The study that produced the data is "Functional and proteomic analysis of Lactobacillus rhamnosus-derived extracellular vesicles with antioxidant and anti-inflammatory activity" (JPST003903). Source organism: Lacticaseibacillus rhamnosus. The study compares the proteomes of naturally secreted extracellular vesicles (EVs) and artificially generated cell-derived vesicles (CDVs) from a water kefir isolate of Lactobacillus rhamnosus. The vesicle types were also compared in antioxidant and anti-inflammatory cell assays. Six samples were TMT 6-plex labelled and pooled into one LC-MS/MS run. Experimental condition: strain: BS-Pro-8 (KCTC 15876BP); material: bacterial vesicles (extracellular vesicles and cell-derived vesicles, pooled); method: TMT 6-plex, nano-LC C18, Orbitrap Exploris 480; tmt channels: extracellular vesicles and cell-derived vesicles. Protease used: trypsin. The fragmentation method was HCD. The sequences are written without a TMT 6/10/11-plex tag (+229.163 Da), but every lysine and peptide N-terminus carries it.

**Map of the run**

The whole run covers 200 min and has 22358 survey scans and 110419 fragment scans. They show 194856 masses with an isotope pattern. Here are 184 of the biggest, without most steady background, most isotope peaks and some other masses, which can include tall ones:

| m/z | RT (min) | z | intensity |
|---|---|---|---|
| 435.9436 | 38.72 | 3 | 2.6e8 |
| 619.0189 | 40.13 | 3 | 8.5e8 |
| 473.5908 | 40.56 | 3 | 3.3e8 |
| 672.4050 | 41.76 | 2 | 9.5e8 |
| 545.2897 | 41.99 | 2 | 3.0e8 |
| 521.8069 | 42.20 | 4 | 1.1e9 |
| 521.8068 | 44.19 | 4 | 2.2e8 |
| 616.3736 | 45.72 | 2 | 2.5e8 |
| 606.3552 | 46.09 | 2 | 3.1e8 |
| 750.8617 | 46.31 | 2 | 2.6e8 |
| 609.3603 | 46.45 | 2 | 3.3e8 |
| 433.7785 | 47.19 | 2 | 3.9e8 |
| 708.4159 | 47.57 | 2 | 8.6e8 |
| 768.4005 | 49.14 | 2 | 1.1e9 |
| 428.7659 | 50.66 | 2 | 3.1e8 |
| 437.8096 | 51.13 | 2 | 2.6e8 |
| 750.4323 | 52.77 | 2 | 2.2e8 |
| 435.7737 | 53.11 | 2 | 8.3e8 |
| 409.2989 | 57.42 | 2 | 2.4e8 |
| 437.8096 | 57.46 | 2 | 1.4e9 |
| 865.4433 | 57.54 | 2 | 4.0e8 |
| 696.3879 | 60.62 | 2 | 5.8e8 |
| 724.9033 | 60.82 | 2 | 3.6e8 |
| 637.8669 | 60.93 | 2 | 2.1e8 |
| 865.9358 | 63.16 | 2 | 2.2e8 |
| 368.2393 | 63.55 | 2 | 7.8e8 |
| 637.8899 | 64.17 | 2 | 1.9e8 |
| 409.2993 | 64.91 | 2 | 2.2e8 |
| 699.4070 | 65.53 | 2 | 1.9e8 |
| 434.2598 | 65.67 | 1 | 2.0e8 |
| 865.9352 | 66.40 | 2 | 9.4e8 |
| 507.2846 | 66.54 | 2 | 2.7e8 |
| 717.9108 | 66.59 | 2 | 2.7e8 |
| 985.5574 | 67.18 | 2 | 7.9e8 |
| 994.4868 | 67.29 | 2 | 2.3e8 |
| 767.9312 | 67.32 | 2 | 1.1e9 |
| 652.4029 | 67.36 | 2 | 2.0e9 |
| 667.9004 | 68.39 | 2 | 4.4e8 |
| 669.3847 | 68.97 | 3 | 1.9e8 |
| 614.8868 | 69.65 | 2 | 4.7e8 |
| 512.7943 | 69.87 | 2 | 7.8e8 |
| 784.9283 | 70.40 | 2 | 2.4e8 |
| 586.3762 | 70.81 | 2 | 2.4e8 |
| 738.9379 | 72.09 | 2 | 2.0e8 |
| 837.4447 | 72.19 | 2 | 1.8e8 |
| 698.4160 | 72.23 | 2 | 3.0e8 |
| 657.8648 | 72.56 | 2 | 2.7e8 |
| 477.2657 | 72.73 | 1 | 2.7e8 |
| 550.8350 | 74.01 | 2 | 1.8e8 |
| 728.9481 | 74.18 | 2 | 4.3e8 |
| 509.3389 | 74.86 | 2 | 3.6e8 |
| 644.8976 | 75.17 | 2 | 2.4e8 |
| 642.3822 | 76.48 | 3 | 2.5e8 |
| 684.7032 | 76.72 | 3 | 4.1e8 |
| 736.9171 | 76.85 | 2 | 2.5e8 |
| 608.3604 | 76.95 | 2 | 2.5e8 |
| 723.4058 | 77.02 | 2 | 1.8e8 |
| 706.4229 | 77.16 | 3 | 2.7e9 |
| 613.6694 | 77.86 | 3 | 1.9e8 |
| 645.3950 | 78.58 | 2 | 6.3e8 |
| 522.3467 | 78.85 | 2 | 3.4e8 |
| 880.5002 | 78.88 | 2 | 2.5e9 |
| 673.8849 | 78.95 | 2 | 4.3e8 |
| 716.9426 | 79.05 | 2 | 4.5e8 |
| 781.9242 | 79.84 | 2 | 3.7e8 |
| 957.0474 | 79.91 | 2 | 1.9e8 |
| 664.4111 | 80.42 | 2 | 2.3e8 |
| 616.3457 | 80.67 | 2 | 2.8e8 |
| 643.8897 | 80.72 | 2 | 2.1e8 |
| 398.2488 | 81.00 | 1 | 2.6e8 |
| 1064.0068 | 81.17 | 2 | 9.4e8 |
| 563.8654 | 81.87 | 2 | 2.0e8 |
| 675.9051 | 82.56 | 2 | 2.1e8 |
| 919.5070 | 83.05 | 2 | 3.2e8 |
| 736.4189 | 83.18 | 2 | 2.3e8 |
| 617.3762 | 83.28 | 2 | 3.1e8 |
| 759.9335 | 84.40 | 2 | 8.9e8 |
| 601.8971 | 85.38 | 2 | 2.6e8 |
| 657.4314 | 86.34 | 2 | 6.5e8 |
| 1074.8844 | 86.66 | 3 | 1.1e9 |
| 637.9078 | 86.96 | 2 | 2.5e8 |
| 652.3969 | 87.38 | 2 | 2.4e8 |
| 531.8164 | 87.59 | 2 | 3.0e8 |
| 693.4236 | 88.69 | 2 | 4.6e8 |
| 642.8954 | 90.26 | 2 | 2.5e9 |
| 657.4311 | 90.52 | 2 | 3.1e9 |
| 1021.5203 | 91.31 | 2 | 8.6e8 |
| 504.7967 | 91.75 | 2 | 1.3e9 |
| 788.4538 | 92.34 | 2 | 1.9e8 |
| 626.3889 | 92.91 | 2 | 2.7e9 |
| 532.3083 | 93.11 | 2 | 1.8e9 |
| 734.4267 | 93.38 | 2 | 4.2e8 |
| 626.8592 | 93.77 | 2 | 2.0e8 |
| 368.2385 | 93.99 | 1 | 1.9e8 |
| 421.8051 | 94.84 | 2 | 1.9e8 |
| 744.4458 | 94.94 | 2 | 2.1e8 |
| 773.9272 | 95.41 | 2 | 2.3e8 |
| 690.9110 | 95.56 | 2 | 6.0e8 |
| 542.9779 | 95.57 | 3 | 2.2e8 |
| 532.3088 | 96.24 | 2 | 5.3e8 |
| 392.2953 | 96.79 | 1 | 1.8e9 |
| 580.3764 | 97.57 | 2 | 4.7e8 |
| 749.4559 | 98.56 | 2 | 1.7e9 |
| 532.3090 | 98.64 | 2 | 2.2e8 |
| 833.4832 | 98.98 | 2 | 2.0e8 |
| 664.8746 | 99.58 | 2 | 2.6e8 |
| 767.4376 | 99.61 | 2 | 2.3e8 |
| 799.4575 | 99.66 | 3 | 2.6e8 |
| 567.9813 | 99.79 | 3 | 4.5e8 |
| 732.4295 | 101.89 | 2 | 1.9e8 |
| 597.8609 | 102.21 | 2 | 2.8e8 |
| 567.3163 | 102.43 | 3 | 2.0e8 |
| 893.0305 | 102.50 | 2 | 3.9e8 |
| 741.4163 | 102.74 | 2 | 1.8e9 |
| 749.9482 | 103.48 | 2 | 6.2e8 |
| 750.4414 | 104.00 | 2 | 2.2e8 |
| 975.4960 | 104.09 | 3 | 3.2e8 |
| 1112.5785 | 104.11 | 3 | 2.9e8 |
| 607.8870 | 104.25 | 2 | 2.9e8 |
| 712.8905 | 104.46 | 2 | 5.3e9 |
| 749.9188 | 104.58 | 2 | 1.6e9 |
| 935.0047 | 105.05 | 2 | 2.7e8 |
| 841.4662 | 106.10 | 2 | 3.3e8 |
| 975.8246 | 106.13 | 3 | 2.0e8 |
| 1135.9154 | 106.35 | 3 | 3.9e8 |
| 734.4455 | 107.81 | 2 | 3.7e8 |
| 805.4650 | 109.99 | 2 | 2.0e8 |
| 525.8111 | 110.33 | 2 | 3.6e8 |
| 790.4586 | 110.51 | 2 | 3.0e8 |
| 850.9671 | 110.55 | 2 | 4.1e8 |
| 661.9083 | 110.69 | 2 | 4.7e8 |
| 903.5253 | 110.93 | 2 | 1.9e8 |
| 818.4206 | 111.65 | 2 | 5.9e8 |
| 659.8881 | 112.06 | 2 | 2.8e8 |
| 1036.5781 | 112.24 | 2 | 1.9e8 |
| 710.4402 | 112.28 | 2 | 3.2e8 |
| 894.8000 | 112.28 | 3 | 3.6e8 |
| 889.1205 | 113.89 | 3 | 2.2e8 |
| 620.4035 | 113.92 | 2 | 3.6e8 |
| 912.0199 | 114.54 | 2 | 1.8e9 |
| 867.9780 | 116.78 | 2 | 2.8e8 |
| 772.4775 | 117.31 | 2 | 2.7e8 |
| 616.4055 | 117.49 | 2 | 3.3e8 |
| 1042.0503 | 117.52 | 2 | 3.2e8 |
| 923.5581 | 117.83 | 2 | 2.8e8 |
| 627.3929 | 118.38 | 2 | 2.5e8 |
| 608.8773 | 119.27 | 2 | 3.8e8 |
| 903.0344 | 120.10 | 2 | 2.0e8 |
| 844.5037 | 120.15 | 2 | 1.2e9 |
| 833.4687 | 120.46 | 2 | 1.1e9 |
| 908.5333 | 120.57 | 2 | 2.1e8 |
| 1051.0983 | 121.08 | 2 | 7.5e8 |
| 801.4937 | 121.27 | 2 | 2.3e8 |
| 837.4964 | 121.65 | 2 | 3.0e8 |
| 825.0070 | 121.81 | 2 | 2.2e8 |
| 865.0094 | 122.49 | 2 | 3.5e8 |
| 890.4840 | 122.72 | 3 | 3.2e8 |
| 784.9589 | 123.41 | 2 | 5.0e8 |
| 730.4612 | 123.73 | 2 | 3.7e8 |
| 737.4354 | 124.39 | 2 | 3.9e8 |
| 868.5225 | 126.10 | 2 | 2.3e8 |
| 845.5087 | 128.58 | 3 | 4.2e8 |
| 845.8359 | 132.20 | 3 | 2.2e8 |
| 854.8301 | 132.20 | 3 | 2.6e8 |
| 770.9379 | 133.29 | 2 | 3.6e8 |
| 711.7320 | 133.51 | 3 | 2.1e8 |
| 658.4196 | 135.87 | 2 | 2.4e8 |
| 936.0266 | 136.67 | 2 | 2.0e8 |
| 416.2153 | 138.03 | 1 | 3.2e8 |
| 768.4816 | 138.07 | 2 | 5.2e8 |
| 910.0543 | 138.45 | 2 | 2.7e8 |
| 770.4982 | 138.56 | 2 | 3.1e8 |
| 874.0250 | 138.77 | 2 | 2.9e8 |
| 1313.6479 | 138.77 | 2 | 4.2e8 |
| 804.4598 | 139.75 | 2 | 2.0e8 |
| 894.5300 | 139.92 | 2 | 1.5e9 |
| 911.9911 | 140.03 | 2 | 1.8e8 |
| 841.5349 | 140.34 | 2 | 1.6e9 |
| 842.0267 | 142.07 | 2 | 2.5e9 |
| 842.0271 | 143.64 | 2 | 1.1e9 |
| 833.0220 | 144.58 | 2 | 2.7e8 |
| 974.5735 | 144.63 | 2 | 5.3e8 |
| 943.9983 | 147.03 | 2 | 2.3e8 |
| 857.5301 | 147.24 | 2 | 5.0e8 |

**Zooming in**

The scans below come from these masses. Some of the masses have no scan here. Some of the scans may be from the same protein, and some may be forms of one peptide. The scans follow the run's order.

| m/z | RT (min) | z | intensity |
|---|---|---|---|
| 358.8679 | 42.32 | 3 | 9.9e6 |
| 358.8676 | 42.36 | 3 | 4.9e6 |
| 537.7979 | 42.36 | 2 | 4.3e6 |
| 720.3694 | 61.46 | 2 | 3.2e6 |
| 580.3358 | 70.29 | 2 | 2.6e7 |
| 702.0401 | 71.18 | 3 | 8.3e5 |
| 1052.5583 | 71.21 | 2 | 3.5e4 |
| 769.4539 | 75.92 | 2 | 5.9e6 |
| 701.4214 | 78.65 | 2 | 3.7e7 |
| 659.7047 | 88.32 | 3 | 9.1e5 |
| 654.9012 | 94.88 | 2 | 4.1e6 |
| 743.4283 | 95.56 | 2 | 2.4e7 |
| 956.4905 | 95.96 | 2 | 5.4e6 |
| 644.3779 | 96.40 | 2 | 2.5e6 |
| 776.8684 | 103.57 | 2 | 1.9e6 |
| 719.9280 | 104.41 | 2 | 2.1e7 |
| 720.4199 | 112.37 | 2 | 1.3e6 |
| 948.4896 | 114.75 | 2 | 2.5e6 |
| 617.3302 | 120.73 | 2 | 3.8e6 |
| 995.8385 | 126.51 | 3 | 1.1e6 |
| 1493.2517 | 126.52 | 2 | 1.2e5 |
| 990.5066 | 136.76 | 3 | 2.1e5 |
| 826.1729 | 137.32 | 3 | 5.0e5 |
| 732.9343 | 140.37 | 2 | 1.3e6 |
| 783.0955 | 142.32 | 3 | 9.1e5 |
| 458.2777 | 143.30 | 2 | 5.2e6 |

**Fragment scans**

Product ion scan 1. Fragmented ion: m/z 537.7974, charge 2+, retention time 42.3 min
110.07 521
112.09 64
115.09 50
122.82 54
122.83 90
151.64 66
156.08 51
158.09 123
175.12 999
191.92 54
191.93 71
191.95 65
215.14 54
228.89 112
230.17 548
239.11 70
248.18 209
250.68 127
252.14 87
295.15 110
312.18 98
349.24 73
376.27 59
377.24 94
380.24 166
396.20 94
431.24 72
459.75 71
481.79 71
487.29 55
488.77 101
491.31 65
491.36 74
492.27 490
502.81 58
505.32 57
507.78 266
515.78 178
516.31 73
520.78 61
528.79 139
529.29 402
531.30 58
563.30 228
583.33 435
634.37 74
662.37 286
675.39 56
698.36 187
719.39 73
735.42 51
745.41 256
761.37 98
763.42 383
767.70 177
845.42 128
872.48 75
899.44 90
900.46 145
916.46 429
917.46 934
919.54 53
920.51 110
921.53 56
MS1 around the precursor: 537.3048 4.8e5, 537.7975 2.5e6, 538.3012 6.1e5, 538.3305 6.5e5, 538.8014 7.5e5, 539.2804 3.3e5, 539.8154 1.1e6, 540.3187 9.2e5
Peptide matches:
1. FDAVTHR: probable, 90%
Fragment annotation:
mz,ion
110.07,immonium H
112.09,immonium R-NH3
158.09,y1-NH3
175.12,y1
230.17,whole tag
239.11,internal TH
295.15,y2-NH3
312.18,y2
349.24,a1
377.24,b1
396.20,y3-NH3
492.27,b2
528.79,precursor-H2O^2
529.29,precursor-NH3^2
563.30,b3
583.33,y5
634.37,a4
662.37,b4
698.36,y6
735.42,a5
745.41,b5-H2O
763.42,b5

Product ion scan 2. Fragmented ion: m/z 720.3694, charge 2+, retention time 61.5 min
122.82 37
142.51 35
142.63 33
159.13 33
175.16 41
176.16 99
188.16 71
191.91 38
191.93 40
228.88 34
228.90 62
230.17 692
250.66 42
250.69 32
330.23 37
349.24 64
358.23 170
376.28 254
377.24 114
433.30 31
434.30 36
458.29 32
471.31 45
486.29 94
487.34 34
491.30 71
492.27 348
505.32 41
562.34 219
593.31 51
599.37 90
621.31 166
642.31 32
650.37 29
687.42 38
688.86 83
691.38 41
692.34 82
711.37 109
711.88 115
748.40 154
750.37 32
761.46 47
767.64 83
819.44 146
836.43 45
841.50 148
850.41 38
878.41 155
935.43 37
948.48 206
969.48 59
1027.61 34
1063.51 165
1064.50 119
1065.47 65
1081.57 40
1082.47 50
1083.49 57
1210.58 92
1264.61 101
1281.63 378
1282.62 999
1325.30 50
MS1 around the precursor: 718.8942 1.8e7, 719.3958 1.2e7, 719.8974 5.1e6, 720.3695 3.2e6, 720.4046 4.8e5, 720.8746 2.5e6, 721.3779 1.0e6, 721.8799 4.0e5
Peptide matches:
1. FDEAGEGEK: probable, 90%
Fragment annotation:
mz,ion
230.17,whole tag
349.24,a1
376.28,y1
377.24,b1
492.27,b2
505.32,y2
562.34,y3
593.31,a3
621.31,b3
691.38,y4
692.34,b4
711.37,precursor-H2O^2
711.88,precursor-H2O^2 isotope
748.40,y5
819.44,y6
850.41,a6
878.41,b6
935.43,b7
948.48,y7
1063.51,y8

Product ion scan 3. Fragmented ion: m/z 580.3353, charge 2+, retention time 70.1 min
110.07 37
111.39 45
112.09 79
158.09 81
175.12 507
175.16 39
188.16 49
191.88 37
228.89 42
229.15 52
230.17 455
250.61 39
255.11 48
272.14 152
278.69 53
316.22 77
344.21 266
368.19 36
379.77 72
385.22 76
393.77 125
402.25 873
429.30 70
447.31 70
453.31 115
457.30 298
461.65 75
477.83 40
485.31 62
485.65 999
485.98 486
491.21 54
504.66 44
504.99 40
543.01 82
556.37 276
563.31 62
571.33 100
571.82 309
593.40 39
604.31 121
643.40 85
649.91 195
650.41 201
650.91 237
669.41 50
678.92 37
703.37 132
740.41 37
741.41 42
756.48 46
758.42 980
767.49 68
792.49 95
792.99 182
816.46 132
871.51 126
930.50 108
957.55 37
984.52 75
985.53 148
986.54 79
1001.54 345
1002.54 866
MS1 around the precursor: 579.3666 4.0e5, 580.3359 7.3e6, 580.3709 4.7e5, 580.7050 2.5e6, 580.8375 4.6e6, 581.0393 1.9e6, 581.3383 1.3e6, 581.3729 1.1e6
Peptide matches:
1. NLVSDLNR: confident, 99%
Fragment annotation:
mz,ion
112.09,immonium R-NH3
158.09,y1-NH3
175.12,y1
230.17,whole tag
272.14,y2-NH3
316.22,a1
344.21,b1
385.22,y3-NH3
402.25,y3
429.30,a2
457.30,b2
556.37,b3
571.33,precursor-H2O^2
571.82,precursor-NH3^2
604.31,y5
643.40,b4
703.37,y6
740.41,b5-H2O
741.41,b5-NH3
758.42,b5
816.46,y7
871.51,b6

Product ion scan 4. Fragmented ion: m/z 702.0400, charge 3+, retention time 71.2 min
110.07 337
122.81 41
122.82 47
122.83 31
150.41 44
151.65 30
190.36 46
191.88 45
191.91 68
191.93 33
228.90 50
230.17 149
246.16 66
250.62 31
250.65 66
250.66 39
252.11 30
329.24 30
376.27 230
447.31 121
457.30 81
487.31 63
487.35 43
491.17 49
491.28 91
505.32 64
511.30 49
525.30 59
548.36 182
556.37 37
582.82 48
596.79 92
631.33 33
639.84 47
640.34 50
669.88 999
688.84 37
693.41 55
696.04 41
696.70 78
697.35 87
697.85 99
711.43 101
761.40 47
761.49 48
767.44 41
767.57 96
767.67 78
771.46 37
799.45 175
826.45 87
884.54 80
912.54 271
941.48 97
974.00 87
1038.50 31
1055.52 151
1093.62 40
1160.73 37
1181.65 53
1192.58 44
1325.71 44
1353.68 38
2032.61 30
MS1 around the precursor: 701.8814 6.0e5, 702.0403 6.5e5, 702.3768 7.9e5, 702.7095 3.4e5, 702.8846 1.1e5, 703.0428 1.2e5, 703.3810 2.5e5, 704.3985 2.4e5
Peptide matches:
1. VQVDQLHNDDYTAK: confident, 99%
Fragment annotation:
mz,ion
110.07,immonium H
230.17,whole tag
252.11,internal HN
329.24,b1
376.27,y1
447.31,y2
457.30,b2
525.30,b7^2
548.36,y3
556.37,b3
596.79,y8^2
631.33,b9-NH3^2
639.84,b9^2
640.34,b9^2 isotope
688.84,b10-NH3^2
693.41,y4-H2O
696.04,precursor-H2O^3
697.35,b10^2
697.85,b10^2 isotope
711.43,y4
771.46,a5
799.45,b5
826.45,y5
884.54,a6
912.54,b6
941.48,y6
1038.50,y7-NH3
1055.52,y7
1192.58,y8

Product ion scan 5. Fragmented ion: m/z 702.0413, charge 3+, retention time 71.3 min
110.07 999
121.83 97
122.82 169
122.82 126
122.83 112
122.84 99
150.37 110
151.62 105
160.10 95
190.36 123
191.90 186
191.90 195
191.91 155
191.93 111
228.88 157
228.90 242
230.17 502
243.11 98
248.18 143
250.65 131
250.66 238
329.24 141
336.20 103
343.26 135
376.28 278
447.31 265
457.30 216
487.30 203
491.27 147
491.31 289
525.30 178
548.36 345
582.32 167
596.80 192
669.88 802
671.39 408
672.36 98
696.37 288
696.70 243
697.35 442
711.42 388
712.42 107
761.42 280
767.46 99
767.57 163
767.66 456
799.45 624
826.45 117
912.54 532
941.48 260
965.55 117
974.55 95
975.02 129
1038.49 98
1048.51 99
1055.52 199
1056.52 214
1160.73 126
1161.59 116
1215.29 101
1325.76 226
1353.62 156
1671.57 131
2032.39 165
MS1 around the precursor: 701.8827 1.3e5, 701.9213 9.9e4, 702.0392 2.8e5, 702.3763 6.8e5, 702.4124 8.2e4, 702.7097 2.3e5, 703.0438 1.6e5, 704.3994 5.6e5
Same precursor as scan 4 and at about the same time. The peaks in common include that scan's y1, y2, y3, y4, y5, y6, y7 and y8^2.
Peptide matches:
1. VQVDQLHNDDYTAK: confident, 99%
Fragment annotation:
mz,ion
110.07,immonium H
230.17,whole tag
329.24,b1
376.28,y1
447.31,y2
457.30,b2
525.30,b7^2
548.36,y3
582.32,b8^2
596.80,y8^2
671.39,b4
697.35,b10^2
711.42,y4
799.45,b5
826.45,y5
912.54,b6
941.48,y6
1038.49,y7-NH3
1055.52,y7
1056.52,y7 isotope

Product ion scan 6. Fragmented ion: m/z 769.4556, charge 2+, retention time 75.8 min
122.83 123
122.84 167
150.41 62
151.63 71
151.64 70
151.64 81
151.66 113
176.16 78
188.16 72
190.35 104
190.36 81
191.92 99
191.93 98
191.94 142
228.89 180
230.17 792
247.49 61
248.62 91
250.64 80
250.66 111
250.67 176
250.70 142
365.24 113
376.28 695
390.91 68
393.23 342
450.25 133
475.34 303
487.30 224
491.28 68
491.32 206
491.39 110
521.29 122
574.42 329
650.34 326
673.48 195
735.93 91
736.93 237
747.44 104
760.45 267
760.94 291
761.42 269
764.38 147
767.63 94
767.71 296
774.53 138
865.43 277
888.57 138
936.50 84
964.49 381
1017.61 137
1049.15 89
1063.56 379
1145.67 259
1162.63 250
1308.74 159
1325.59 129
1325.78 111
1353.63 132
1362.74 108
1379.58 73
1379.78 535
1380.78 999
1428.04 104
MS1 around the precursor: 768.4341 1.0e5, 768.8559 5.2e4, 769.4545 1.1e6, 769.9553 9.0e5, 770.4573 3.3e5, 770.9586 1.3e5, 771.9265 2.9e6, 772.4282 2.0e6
Peptide matches:
1. YGAENTVVVK: confident, 99%
Fragment annotation:
mz,ion
230.17,whole tag
365.24,a1
376.28,y1
393.23,b1
450.25,b2
475.34,y2
521.29,b3
574.42,y3
650.34,b4
673.48,y4
760.45,precursor-H2O^2
760.94,precursor-NH3^2
764.38,b5
774.53,y5
865.43,b6
888.57,y6
936.50,a7
964.49,b7
1017.61,y7
1063.56,b8
1145.67,y9
1162.63,b9

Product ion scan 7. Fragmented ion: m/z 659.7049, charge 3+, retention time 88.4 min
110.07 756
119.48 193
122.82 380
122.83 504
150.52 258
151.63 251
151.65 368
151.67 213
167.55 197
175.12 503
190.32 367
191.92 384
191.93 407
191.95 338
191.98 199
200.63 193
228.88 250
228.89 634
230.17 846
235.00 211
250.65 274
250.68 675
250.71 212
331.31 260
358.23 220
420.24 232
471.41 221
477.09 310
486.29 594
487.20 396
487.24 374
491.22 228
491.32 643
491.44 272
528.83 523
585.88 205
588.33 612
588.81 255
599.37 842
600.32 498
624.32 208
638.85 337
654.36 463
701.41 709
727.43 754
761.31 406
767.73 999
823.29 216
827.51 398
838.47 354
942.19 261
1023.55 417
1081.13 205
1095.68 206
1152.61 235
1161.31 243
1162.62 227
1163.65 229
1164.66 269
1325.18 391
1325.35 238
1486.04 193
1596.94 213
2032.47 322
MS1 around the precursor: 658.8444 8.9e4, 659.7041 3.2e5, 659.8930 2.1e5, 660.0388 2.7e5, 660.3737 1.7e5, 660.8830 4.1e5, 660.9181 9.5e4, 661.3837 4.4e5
Peptide matches:
1. QGALQVQNAHLWQVR: confident, 99%
Fragment annotation:
mz,ion
110.07,immonium H
175.12,y1
230.17,whole tag
358.23,b1
486.29,b3
588.33,y4
599.37,b4
638.85,b10^2
701.41,y5
727.43,b5
838.47,y6
1023.55,y8

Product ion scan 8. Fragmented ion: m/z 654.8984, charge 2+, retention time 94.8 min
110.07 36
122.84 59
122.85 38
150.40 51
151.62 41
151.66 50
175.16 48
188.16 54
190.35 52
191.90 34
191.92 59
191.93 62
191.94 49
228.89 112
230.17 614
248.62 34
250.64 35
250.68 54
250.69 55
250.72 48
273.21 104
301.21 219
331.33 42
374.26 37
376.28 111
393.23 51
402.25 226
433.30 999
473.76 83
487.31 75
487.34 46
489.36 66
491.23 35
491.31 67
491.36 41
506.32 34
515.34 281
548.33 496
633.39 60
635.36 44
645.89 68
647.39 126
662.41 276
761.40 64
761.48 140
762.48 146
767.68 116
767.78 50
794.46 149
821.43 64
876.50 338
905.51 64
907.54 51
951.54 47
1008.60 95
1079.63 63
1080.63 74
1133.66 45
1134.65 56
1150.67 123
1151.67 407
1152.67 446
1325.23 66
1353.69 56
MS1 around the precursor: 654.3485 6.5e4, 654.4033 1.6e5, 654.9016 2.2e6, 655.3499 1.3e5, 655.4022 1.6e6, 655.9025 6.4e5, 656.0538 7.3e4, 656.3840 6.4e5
Peptide matches:
1. ATIFVN(deam)GK: confident, 99%
Fragment annotation:
mz,ion
230.17,whole tag
273.21,a1
301.21,b1
374.26,a2
376.28,y1
402.25,b2
433.30,y2
487.34,a3
515.34,b3
548.33,y3
645.89,precursor-H2O^2
647.39,y4
662.41,b4
761.48,b5
794.46,y5
876.50,b6
907.54,y6
1008.60,y7

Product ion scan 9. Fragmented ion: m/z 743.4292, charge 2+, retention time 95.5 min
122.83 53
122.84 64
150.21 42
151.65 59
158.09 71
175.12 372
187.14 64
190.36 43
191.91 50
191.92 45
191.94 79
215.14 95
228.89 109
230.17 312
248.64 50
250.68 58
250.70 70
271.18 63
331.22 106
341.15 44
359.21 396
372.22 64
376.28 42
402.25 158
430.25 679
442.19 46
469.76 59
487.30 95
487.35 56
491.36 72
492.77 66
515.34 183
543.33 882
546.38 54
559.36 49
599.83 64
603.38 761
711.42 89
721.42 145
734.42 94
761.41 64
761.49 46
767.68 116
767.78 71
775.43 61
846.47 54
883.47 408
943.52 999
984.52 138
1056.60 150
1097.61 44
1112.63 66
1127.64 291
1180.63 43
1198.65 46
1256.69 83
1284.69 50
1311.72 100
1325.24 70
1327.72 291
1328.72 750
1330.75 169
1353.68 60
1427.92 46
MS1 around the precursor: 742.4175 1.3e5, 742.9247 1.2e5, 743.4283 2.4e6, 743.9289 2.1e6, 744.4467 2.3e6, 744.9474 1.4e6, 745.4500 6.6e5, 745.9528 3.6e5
Peptide matches:
1. EALPAGDTITLR: confident, 99%
Fragment annotation:
mz,ion
158.09,y1-NH3
175.12,y1
187.14,internal TI-CO
215.14,internal TI
230.17,whole tag
271.18,y2-NH3
331.22,a1
341.15,internal PAGD
359.21,b1
372.22,y3-NH3
402.25,a2
430.25,b2
442.19,internal PAGDT
515.34,a3
543.33,b3
603.38,y5
711.42,b5
734.42,precursor-H2O^2
775.43,y7
846.47,y8
883.47,b7
943.52,y9
984.52,b8
1056.60,y10
1097.61,b9
1127.64,y11
1198.65,b10

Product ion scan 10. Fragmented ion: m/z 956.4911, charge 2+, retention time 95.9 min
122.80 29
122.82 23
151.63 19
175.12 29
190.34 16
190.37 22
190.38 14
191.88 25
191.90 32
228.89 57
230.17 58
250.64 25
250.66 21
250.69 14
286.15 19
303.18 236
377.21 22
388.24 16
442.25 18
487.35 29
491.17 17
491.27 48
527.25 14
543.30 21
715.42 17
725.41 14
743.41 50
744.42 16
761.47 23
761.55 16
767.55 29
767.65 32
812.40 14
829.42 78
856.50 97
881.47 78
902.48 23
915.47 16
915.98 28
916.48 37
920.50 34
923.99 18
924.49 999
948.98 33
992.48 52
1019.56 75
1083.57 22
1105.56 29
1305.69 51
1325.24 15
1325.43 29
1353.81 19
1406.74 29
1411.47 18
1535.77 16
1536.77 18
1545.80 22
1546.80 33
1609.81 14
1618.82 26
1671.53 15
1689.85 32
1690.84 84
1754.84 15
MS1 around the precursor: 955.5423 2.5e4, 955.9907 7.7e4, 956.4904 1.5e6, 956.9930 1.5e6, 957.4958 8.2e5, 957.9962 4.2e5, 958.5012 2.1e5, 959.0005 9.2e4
Peptide matches:
1. M(ox)ETSLLYPVTNDQR: confident, 99%
Fragment annotation:
mz,ion
175.12,y1
230.17,whole tag
286.15,y2-NH3
303.18,y2
377.21,b1
442.25,b2-CH4SO
527.25,internal PVTND
543.30,b3-CH4SO
812.40,y7-NH3
829.42,y7
856.50,b6-CH4SO
902.48,b6-H2O
920.50,b6
924.49,precursor-CH4SO^2
992.48,y8
1019.56,b7-CH4SO
1083.57,b7
1105.56,y9
1305.69,y11
1406.74,y12
1535.77,y13
1536.77,y13 isotope
1545.80,b12-CH4SO
1546.80,b12-CH4SO isotope
1609.81,b12

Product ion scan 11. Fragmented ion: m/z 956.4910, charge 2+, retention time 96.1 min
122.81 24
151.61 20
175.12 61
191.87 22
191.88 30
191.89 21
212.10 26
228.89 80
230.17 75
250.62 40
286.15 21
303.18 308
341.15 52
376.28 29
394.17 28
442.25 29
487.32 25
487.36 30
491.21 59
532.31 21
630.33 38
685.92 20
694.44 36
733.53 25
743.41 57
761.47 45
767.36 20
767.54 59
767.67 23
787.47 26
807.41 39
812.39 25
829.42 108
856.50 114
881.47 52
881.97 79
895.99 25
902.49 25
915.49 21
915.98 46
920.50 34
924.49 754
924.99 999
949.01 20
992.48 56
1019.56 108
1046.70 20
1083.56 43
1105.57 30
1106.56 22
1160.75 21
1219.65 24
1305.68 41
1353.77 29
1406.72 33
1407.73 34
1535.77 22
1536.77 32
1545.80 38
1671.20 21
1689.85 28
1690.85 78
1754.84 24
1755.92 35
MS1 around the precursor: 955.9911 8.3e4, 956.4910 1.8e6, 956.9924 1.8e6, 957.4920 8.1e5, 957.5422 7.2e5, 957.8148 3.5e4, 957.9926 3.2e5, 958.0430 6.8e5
The same precursor as scan 10 and at about the same time. Shared peaks include scan 10's y1, y2, y7, y8, y9, y11, y12 and y13.
Peptide matches:
1. M(ox)ETSLLYPVTNDQR: confident, 99%
Fragment annotation:
mz,ion
175.12,y1
230.17,whole tag
286.15,y2-NH3
303.18,y2
442.25,b2-CH4SO
630.33,b4-CH4SO
743.41,b5-CH4SO
807.41,b5
812.39,y7-NH3
829.42,y7
856.50,b6-CH4SO
902.49,b6-H2O
920.50,b6
924.49,precursor-CH4SO^2
924.99,precursor-CH4SO^2 isotope
992.48,y8
1019.56,b7-CH4SO
1083.56,b7
1105.57,y9
1305.68,y11
1406.72,y12
1407.73,y12 isotope
1535.77,y13
1536.77,y13 isotope
1545.80,b12-CH4SO

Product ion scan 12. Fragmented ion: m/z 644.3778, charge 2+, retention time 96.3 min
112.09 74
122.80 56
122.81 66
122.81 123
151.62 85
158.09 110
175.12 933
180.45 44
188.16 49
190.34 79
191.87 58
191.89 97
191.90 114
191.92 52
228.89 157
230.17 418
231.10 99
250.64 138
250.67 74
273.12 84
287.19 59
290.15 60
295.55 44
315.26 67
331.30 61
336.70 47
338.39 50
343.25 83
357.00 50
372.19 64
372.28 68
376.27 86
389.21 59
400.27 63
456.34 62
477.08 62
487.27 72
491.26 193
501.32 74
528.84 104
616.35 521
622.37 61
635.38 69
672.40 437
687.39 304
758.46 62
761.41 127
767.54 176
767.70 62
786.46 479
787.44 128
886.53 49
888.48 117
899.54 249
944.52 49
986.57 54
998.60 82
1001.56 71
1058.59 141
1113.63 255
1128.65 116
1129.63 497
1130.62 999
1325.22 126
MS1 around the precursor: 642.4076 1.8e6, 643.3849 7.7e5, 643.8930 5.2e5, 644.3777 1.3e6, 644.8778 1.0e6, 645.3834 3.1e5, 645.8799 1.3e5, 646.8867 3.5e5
Peptide matches:
1. GLTDAVLVDR: confident, 99%
Fragment annotation:
mz,ion
112.09,immonium R-NH3
158.09,y1-NH3
175.12,y1
230.17,whole tag
273.12,y2-NH3
287.19,b1
290.15,y2
336.70,y6^2
372.19,y3-NH3
372.28,a2
389.21,y3
400.27,b2
501.32,b3
616.35,b4
635.38,precursor-H2O^2
672.40,y6
687.39,b5
758.46,a6
786.46,b6
787.44,y7
888.48,y8
899.54,b7
998.60,b8
1001.56,y9
1113.63,b9

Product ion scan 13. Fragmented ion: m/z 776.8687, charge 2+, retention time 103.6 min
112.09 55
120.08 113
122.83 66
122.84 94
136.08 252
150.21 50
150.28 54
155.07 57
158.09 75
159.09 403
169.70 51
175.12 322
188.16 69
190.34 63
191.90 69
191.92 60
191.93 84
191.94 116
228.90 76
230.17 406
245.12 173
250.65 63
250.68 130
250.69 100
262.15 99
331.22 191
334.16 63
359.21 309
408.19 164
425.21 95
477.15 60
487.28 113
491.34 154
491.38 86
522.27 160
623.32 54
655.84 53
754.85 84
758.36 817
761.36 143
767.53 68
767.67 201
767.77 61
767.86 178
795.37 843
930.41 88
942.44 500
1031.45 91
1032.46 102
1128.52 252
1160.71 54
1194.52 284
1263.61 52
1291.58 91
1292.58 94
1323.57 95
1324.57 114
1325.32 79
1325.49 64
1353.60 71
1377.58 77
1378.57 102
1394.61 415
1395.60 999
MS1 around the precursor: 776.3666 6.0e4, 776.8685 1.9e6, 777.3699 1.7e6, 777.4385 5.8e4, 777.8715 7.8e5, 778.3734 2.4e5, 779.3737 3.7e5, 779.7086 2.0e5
Peptide matches:
1. EYTGDFWYSR: confident, 99%
Fragment annotation:
mz,ion
112.09,immonium R-NH3
120.08,immonium F
136.08,immonium Y
158.09,y1-NH3
159.09,immonium W
175.12,y1
230.17,whole tag
245.12,y2-NH3
262.15,y2
331.22,a1
334.16,internal FW
359.21,b1
408.19,y3-NH3
425.21,y3
522.27,b2
623.32,b3
758.36,y5
767.86,precursor-H2O^2
795.37,b5
930.41,y7
942.44,b6
1031.45,y8
1128.52,b7
1194.52,y9
1291.58,b8
1292.58,b8 isotope

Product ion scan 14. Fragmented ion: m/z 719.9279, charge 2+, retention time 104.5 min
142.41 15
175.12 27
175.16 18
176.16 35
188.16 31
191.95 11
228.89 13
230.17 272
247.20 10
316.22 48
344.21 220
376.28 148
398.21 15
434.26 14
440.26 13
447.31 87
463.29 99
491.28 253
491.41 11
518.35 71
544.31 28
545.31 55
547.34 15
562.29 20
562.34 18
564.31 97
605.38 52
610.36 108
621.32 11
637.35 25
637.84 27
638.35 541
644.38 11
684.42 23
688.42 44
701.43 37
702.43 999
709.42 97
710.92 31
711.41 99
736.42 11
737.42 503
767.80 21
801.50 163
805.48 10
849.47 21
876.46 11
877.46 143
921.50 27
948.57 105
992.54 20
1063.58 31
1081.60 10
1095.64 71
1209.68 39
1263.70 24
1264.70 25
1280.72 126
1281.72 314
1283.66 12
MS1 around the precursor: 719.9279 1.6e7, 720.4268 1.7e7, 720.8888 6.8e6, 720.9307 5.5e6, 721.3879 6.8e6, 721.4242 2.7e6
Peptide matches:
1. NFFVPSAAK: confident, 99%
Fragment annotation:
mz,ion
230.17,whole tag
316.22,a1
344.21,b1
376.28,y1
447.31,y2
463.29,a2
491.28,b2
518.35,y3
605.38,y4
610.36,a3
621.32,b3-NH3
638.35,b3
684.42,y5-H2O
702.43,y5
709.42,a4
710.92,precursor-H2O^2
711.41,precursor-NH3^2
737.42,b4
801.50,y6
921.50,b6
948.57,y7
992.54,b7
1063.58,b8
1095.64,y8

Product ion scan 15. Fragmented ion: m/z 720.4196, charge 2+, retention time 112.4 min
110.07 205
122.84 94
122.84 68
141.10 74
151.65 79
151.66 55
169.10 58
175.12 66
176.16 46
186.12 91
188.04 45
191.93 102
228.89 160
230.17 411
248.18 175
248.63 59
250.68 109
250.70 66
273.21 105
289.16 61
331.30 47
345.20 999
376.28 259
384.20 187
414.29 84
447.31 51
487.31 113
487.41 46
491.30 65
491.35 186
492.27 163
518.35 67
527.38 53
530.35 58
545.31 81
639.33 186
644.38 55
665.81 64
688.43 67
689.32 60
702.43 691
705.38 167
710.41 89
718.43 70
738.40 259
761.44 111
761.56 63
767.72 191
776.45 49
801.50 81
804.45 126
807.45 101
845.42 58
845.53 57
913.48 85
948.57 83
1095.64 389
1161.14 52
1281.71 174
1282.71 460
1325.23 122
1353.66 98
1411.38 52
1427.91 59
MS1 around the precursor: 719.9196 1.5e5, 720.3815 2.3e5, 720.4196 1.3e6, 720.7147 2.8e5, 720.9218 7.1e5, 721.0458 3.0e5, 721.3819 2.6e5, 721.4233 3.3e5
Relative to scan 14, this peptide measures about 0.98 Da heavier. Shared peaks include that scan's y1, y2, y3, y5, y6, y7 and y8. Moved by the same mass: that scan's b1 to 345.20, b2 to 492.27, b3 to 639.33, b4 to 738.40.
Peptide matches:
1. N(deam)FFVPSAAK: confident, 99%
Fragment annotation:
mz,ion
230.17,whole tag
345.20,b1
376.28,y1
447.31,y2
492.27,b2
518.35,y3
639.33,b3
702.43,y5
710.41,a4
738.40,b4
801.50,y6
948.57,y7
1095.64,y8

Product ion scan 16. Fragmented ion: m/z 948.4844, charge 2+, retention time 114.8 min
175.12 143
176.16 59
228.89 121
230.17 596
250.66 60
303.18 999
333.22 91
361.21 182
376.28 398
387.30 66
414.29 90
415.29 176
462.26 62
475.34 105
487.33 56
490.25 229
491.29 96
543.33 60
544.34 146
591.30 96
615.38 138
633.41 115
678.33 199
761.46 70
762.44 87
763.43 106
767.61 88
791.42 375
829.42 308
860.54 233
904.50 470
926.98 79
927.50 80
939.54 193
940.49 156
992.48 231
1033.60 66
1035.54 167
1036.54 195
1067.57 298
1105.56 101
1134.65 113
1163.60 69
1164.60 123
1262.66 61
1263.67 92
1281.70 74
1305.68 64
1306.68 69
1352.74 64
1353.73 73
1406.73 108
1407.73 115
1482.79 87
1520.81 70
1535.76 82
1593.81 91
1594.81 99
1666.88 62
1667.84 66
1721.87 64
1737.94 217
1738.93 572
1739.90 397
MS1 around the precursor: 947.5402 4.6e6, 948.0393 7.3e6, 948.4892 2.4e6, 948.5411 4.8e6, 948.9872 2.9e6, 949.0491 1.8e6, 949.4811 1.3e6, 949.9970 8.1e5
Against scan 11, the neutral mass is about 16.01 Da lighter. Shared peaks include scan 11's y1, y2, y7, y8, y9, y11, y12 and y13. Moved by the same mass: that scan's b5 to 791.42, b6 to 904.50, b7 to 1067.57.
Peptide matches:
1. METSLLYPVTNDQR: probable, 90%
Fragment annotation:
mz,ion
175.12,y1
230.17,whole tag
303.18,y2
333.22,a1
361.21,b1
462.26,a2
490.25,b2
591.30,b3
678.33,b4
791.42,b5
829.42,y7
904.50,b6
992.48,y8
1067.57,b7
1105.56,y9
1305.68,y11
1306.68,y11 isotope
1406.73,y12
1407.73,y12 isotope
1535.76,y13
1593.81,b12
1594.81,b12 isotope
1721.87,b13

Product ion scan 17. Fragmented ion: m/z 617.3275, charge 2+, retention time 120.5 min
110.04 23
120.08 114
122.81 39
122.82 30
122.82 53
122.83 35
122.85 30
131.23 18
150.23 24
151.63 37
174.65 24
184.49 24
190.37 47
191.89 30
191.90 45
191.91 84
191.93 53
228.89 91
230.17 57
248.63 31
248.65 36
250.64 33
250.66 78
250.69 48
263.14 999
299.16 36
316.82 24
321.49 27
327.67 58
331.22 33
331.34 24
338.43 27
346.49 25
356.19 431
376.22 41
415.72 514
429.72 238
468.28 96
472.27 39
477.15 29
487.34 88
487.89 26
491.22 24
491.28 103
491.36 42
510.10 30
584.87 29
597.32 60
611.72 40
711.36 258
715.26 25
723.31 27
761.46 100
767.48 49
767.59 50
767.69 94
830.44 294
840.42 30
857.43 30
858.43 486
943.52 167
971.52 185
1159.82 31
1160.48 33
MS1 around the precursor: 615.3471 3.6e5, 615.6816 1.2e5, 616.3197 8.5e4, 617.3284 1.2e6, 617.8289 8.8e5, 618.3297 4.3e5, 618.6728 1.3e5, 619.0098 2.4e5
Peptide matches:
1. THEGGFLPF: confident, 99%
Fragment annotation:
mz,ion
120.08,immonium F
230.17,whole tag
263.14,y2
327.67,b4^2
331.22,b1
356.19,b5^2
376.22,y3
429.72,b6^2
468.28,b2
597.32,b3
711.36,b5
830.44,a6
840.42,b6-H2O
858.43,b6
943.52,a7
971.52,b7

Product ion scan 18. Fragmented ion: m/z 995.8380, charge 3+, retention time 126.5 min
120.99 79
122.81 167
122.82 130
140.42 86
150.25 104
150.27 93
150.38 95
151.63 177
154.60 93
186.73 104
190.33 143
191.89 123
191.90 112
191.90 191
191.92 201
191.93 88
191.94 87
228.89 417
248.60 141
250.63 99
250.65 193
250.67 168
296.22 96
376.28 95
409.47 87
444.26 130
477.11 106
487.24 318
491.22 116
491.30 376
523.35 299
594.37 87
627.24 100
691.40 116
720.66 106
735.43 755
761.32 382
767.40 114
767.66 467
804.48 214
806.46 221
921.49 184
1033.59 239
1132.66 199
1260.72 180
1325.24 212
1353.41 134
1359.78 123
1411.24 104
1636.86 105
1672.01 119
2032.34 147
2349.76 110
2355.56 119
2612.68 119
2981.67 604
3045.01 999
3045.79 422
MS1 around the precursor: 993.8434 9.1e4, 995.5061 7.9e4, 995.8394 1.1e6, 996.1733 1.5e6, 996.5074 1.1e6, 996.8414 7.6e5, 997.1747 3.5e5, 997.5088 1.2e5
Peptide matches:
1. LYQGLTQVQVNEEM(ox)ADDAPDFK: confident, 99%
Fragment annotation:
mz,ion
376.28,y1
523.35,y2
691.40,b4
735.43,y4
804.48,b5
806.46,y5
921.49,y6
1033.59,b7
1132.66,b8
1260.72,b9
1359.78,b10

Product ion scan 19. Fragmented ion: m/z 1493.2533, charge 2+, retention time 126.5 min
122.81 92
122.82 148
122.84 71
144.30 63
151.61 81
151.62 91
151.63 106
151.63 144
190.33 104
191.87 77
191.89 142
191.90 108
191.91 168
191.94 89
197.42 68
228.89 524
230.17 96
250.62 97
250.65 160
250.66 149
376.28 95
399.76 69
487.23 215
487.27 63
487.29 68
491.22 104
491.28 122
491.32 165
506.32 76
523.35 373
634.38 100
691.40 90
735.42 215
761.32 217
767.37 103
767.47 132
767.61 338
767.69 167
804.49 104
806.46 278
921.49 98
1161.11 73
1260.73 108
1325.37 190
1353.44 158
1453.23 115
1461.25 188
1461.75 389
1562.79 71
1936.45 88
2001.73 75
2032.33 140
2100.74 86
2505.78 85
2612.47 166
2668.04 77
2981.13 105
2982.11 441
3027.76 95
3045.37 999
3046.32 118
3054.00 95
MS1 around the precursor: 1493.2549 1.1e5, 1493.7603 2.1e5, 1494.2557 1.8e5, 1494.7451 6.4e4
The same neutral mass as scan 18, at another charge and at about the same time. The peaks in common include that scan's b4, b5, y1, y2, y4, y5 and y6.
Peptide matches:
1. LYQGLTQVQVNEEM(ox)ADDAPDFK: probable, 90%
Fragment annotation:
mz,ion
230.17,whole tag
376.28,y1
506.32,b2
523.35,y2
634.38,b3
691.40,b4
735.42,y4
804.49,b5
806.46,y5
921.49,y6
1461.25,precursor-CH4SO^2
1461.75,precursor-CH4SO^2 isotope

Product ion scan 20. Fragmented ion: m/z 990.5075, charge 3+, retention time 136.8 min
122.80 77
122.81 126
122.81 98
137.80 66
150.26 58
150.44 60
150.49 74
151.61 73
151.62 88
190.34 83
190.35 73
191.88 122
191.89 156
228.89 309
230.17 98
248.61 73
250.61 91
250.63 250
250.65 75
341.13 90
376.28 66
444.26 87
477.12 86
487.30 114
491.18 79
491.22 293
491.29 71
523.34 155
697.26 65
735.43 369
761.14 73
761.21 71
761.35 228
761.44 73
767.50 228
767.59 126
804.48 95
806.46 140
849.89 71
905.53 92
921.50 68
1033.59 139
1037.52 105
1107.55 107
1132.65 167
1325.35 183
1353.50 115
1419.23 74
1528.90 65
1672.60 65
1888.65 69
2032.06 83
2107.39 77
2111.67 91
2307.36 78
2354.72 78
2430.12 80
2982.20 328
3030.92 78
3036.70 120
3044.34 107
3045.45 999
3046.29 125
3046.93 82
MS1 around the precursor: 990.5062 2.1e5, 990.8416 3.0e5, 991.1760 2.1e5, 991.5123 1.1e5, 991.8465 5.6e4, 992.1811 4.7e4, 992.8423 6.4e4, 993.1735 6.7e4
Relative to scan 19, the neutral mass is about 15.99 Da lighter. Recurring here: scan 19's b5, y1, y2, y4, y5 and y6.
Peptide matches:
1. LYQGLTQVQVNEEMADDAPDFK: probable, 90%
Fragment annotation:
mz,ion
230.17,whole tag
376.28,y1
523.34,y2
735.43,y4
804.48,b5
806.46,y5
905.53,b6
921.50,y6
1033.59,b7
1107.55,y8
1132.65,b8
2430.12,b20-NH3

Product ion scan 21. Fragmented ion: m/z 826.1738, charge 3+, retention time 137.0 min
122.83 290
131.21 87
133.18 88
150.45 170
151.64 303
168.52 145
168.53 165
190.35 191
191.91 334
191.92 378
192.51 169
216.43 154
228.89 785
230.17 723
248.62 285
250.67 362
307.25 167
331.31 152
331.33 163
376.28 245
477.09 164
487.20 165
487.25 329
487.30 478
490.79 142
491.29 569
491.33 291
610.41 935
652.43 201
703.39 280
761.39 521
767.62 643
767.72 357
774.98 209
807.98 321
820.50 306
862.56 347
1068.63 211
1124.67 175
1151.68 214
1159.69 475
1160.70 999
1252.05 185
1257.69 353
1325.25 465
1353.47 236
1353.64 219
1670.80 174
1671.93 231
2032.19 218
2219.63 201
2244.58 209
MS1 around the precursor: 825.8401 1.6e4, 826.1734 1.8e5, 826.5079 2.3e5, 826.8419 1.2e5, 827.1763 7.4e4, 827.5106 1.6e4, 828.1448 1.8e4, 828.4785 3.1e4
Peptide matches:
1. ISGTDILVNDKPIYLK: possible, 60%
Fragment annotation:
mz,ion
230.17,whole tag
376.28,y1
610.41,y6^2
652.43,y3
703.39,b5
807.98,b11^2
820.50,precursor-NH3^3
862.56,y5
1257.69,b10

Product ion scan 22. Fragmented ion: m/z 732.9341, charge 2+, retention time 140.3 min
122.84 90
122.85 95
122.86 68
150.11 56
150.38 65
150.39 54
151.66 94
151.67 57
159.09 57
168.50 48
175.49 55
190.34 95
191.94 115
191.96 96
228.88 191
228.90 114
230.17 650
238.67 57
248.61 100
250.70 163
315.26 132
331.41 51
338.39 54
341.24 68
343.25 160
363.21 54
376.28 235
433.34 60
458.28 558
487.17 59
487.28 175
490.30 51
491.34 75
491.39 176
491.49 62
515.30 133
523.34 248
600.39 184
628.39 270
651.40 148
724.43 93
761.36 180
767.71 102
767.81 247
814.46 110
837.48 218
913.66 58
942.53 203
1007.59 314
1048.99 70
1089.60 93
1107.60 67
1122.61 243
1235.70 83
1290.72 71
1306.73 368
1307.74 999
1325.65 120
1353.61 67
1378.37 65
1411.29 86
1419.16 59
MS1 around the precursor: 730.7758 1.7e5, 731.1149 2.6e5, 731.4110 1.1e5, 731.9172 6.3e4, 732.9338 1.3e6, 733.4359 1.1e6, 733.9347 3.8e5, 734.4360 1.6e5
Peptide matches:
1. LDGLWQFK: confident, 99%
Fragment annotation:
mz,ion
159.09,immonium W
230.17,whole tag
315.26,a1
343.25,b1
376.28,y1
458.28,b2
515.30,b3
523.34,y2
600.39,a4
628.39,b4
651.40,y3
724.43,precursor-NH3^2
814.46,b5
837.48,y4
942.53,b6
1007.59,y6
1089.60,b7
1122.61,y7

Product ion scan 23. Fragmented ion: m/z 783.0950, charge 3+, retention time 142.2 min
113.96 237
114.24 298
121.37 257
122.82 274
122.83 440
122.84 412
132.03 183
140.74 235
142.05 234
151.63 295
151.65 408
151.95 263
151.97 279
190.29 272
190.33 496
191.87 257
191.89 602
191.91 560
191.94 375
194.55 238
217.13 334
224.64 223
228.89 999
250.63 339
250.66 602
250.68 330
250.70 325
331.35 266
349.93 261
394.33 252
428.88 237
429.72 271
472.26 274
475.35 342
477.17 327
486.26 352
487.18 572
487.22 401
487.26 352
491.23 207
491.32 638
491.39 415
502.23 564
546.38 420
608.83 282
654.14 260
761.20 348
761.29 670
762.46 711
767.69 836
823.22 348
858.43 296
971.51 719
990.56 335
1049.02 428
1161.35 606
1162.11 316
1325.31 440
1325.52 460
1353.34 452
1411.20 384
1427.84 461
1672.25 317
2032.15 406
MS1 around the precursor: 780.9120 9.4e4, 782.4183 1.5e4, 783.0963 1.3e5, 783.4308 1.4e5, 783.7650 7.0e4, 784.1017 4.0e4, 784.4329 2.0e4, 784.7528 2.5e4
Compared with scan 17, this peptide measures about 1113.62 Da heavier. The peaks in common include that scan's b6, b6^2 and b7.
Peptide matches:
1. THEGGFLPFAADISEAVK: probable, 90%
Fragment annotation:
mz,ion
429.72,b6^2
475.35,y2
486.26,b7^2
546.38,y3
762.46,y5
858.43,b6
971.51,b7
990.56,y7

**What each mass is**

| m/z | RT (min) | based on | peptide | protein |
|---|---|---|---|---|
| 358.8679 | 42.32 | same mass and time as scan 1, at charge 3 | FDAVTHR | uidA |
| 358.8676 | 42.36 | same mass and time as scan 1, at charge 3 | FDAVTHR | uidA |
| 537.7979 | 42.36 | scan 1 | FDAVTHR | uidA |
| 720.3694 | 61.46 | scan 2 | FDEAGEGEK | uidA |
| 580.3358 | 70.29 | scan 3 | NLVSDLNR | Uncharacterized protein (A0AAP8LVS1) |
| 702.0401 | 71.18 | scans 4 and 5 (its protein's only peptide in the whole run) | VQVDQLHNDDYTAK | Septation inhibitor protein (A0A0E3CLW2) (rests on one peptide) |
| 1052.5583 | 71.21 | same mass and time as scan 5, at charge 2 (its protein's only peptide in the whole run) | VQVDQLHNDDYTAK | Septation inhibitor protein (A0A0E3CLW2) (rests on one peptide) |
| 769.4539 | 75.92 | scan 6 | YGAENTVVVK | uidA |
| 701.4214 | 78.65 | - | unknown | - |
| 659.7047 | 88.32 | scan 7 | QGALQVQNAHLWQVR | uidA |
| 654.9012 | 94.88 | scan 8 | ATIFVN(deam)GK | uidA |
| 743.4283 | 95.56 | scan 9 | EALPAGDTITLR | uidA |
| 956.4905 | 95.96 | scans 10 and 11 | M(ox)ETSLLYPVTNDQR | uidA |
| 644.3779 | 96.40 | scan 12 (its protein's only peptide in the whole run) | GLTDAVLVDR | rsmD (rests on one peptide) |
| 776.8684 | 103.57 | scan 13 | EYTGDFWYSR | uidA |
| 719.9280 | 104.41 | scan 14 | NFFVPSAAK | uidA |
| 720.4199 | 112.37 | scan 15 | N(deam)FFVPSAAK | uidA |
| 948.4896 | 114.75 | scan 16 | METSLLYPVTNDQR | uidA |
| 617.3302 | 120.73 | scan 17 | THEGGFLPF | uidA |
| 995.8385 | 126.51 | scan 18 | LYQGLTQVQVNEEM(ox)ADDAPDFK | Uncharacterized protein (A0AAP8LVS1) |
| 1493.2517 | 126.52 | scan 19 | LYQGLTQVQVNEEM(ox)ADDAPDFK | Uncharacterized protein (A0AAP8LVS1) |
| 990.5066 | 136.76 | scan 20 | LYQGLTQVQVNEEMADDAPDFK | Uncharacterized protein (A0AAP8LVS1) |
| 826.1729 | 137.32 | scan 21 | ISGTDILVNDKPIYLK (uncertain) | uidA, if the peptide is right |
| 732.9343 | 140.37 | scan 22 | LDGLWQFK | uidA |
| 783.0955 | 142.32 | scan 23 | THEGGFLPFAADISEAVK | uidA |
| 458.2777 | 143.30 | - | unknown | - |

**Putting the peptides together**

- Scans 1, 2, 6, 7, 8, 9, 10, 11, 13, 14, 15, 16, 17, 22 and 23: 12 peptides of Beta-glucuronidase (uidA, A0A7Y7QF62). These scans cover residues 1-14, 19-35, 65-83, 91-105, 109-136, 144-155 and 234-248 of its 603 residues. Scan 21 may belong here too.
- Scans 3, 18, 19 and 20: 2 peptides of Uncharacterized protein (CYJ91_07765, A0AAP8LVS1). These scans cover residues 3-24 and 95-102 of its 121 residues.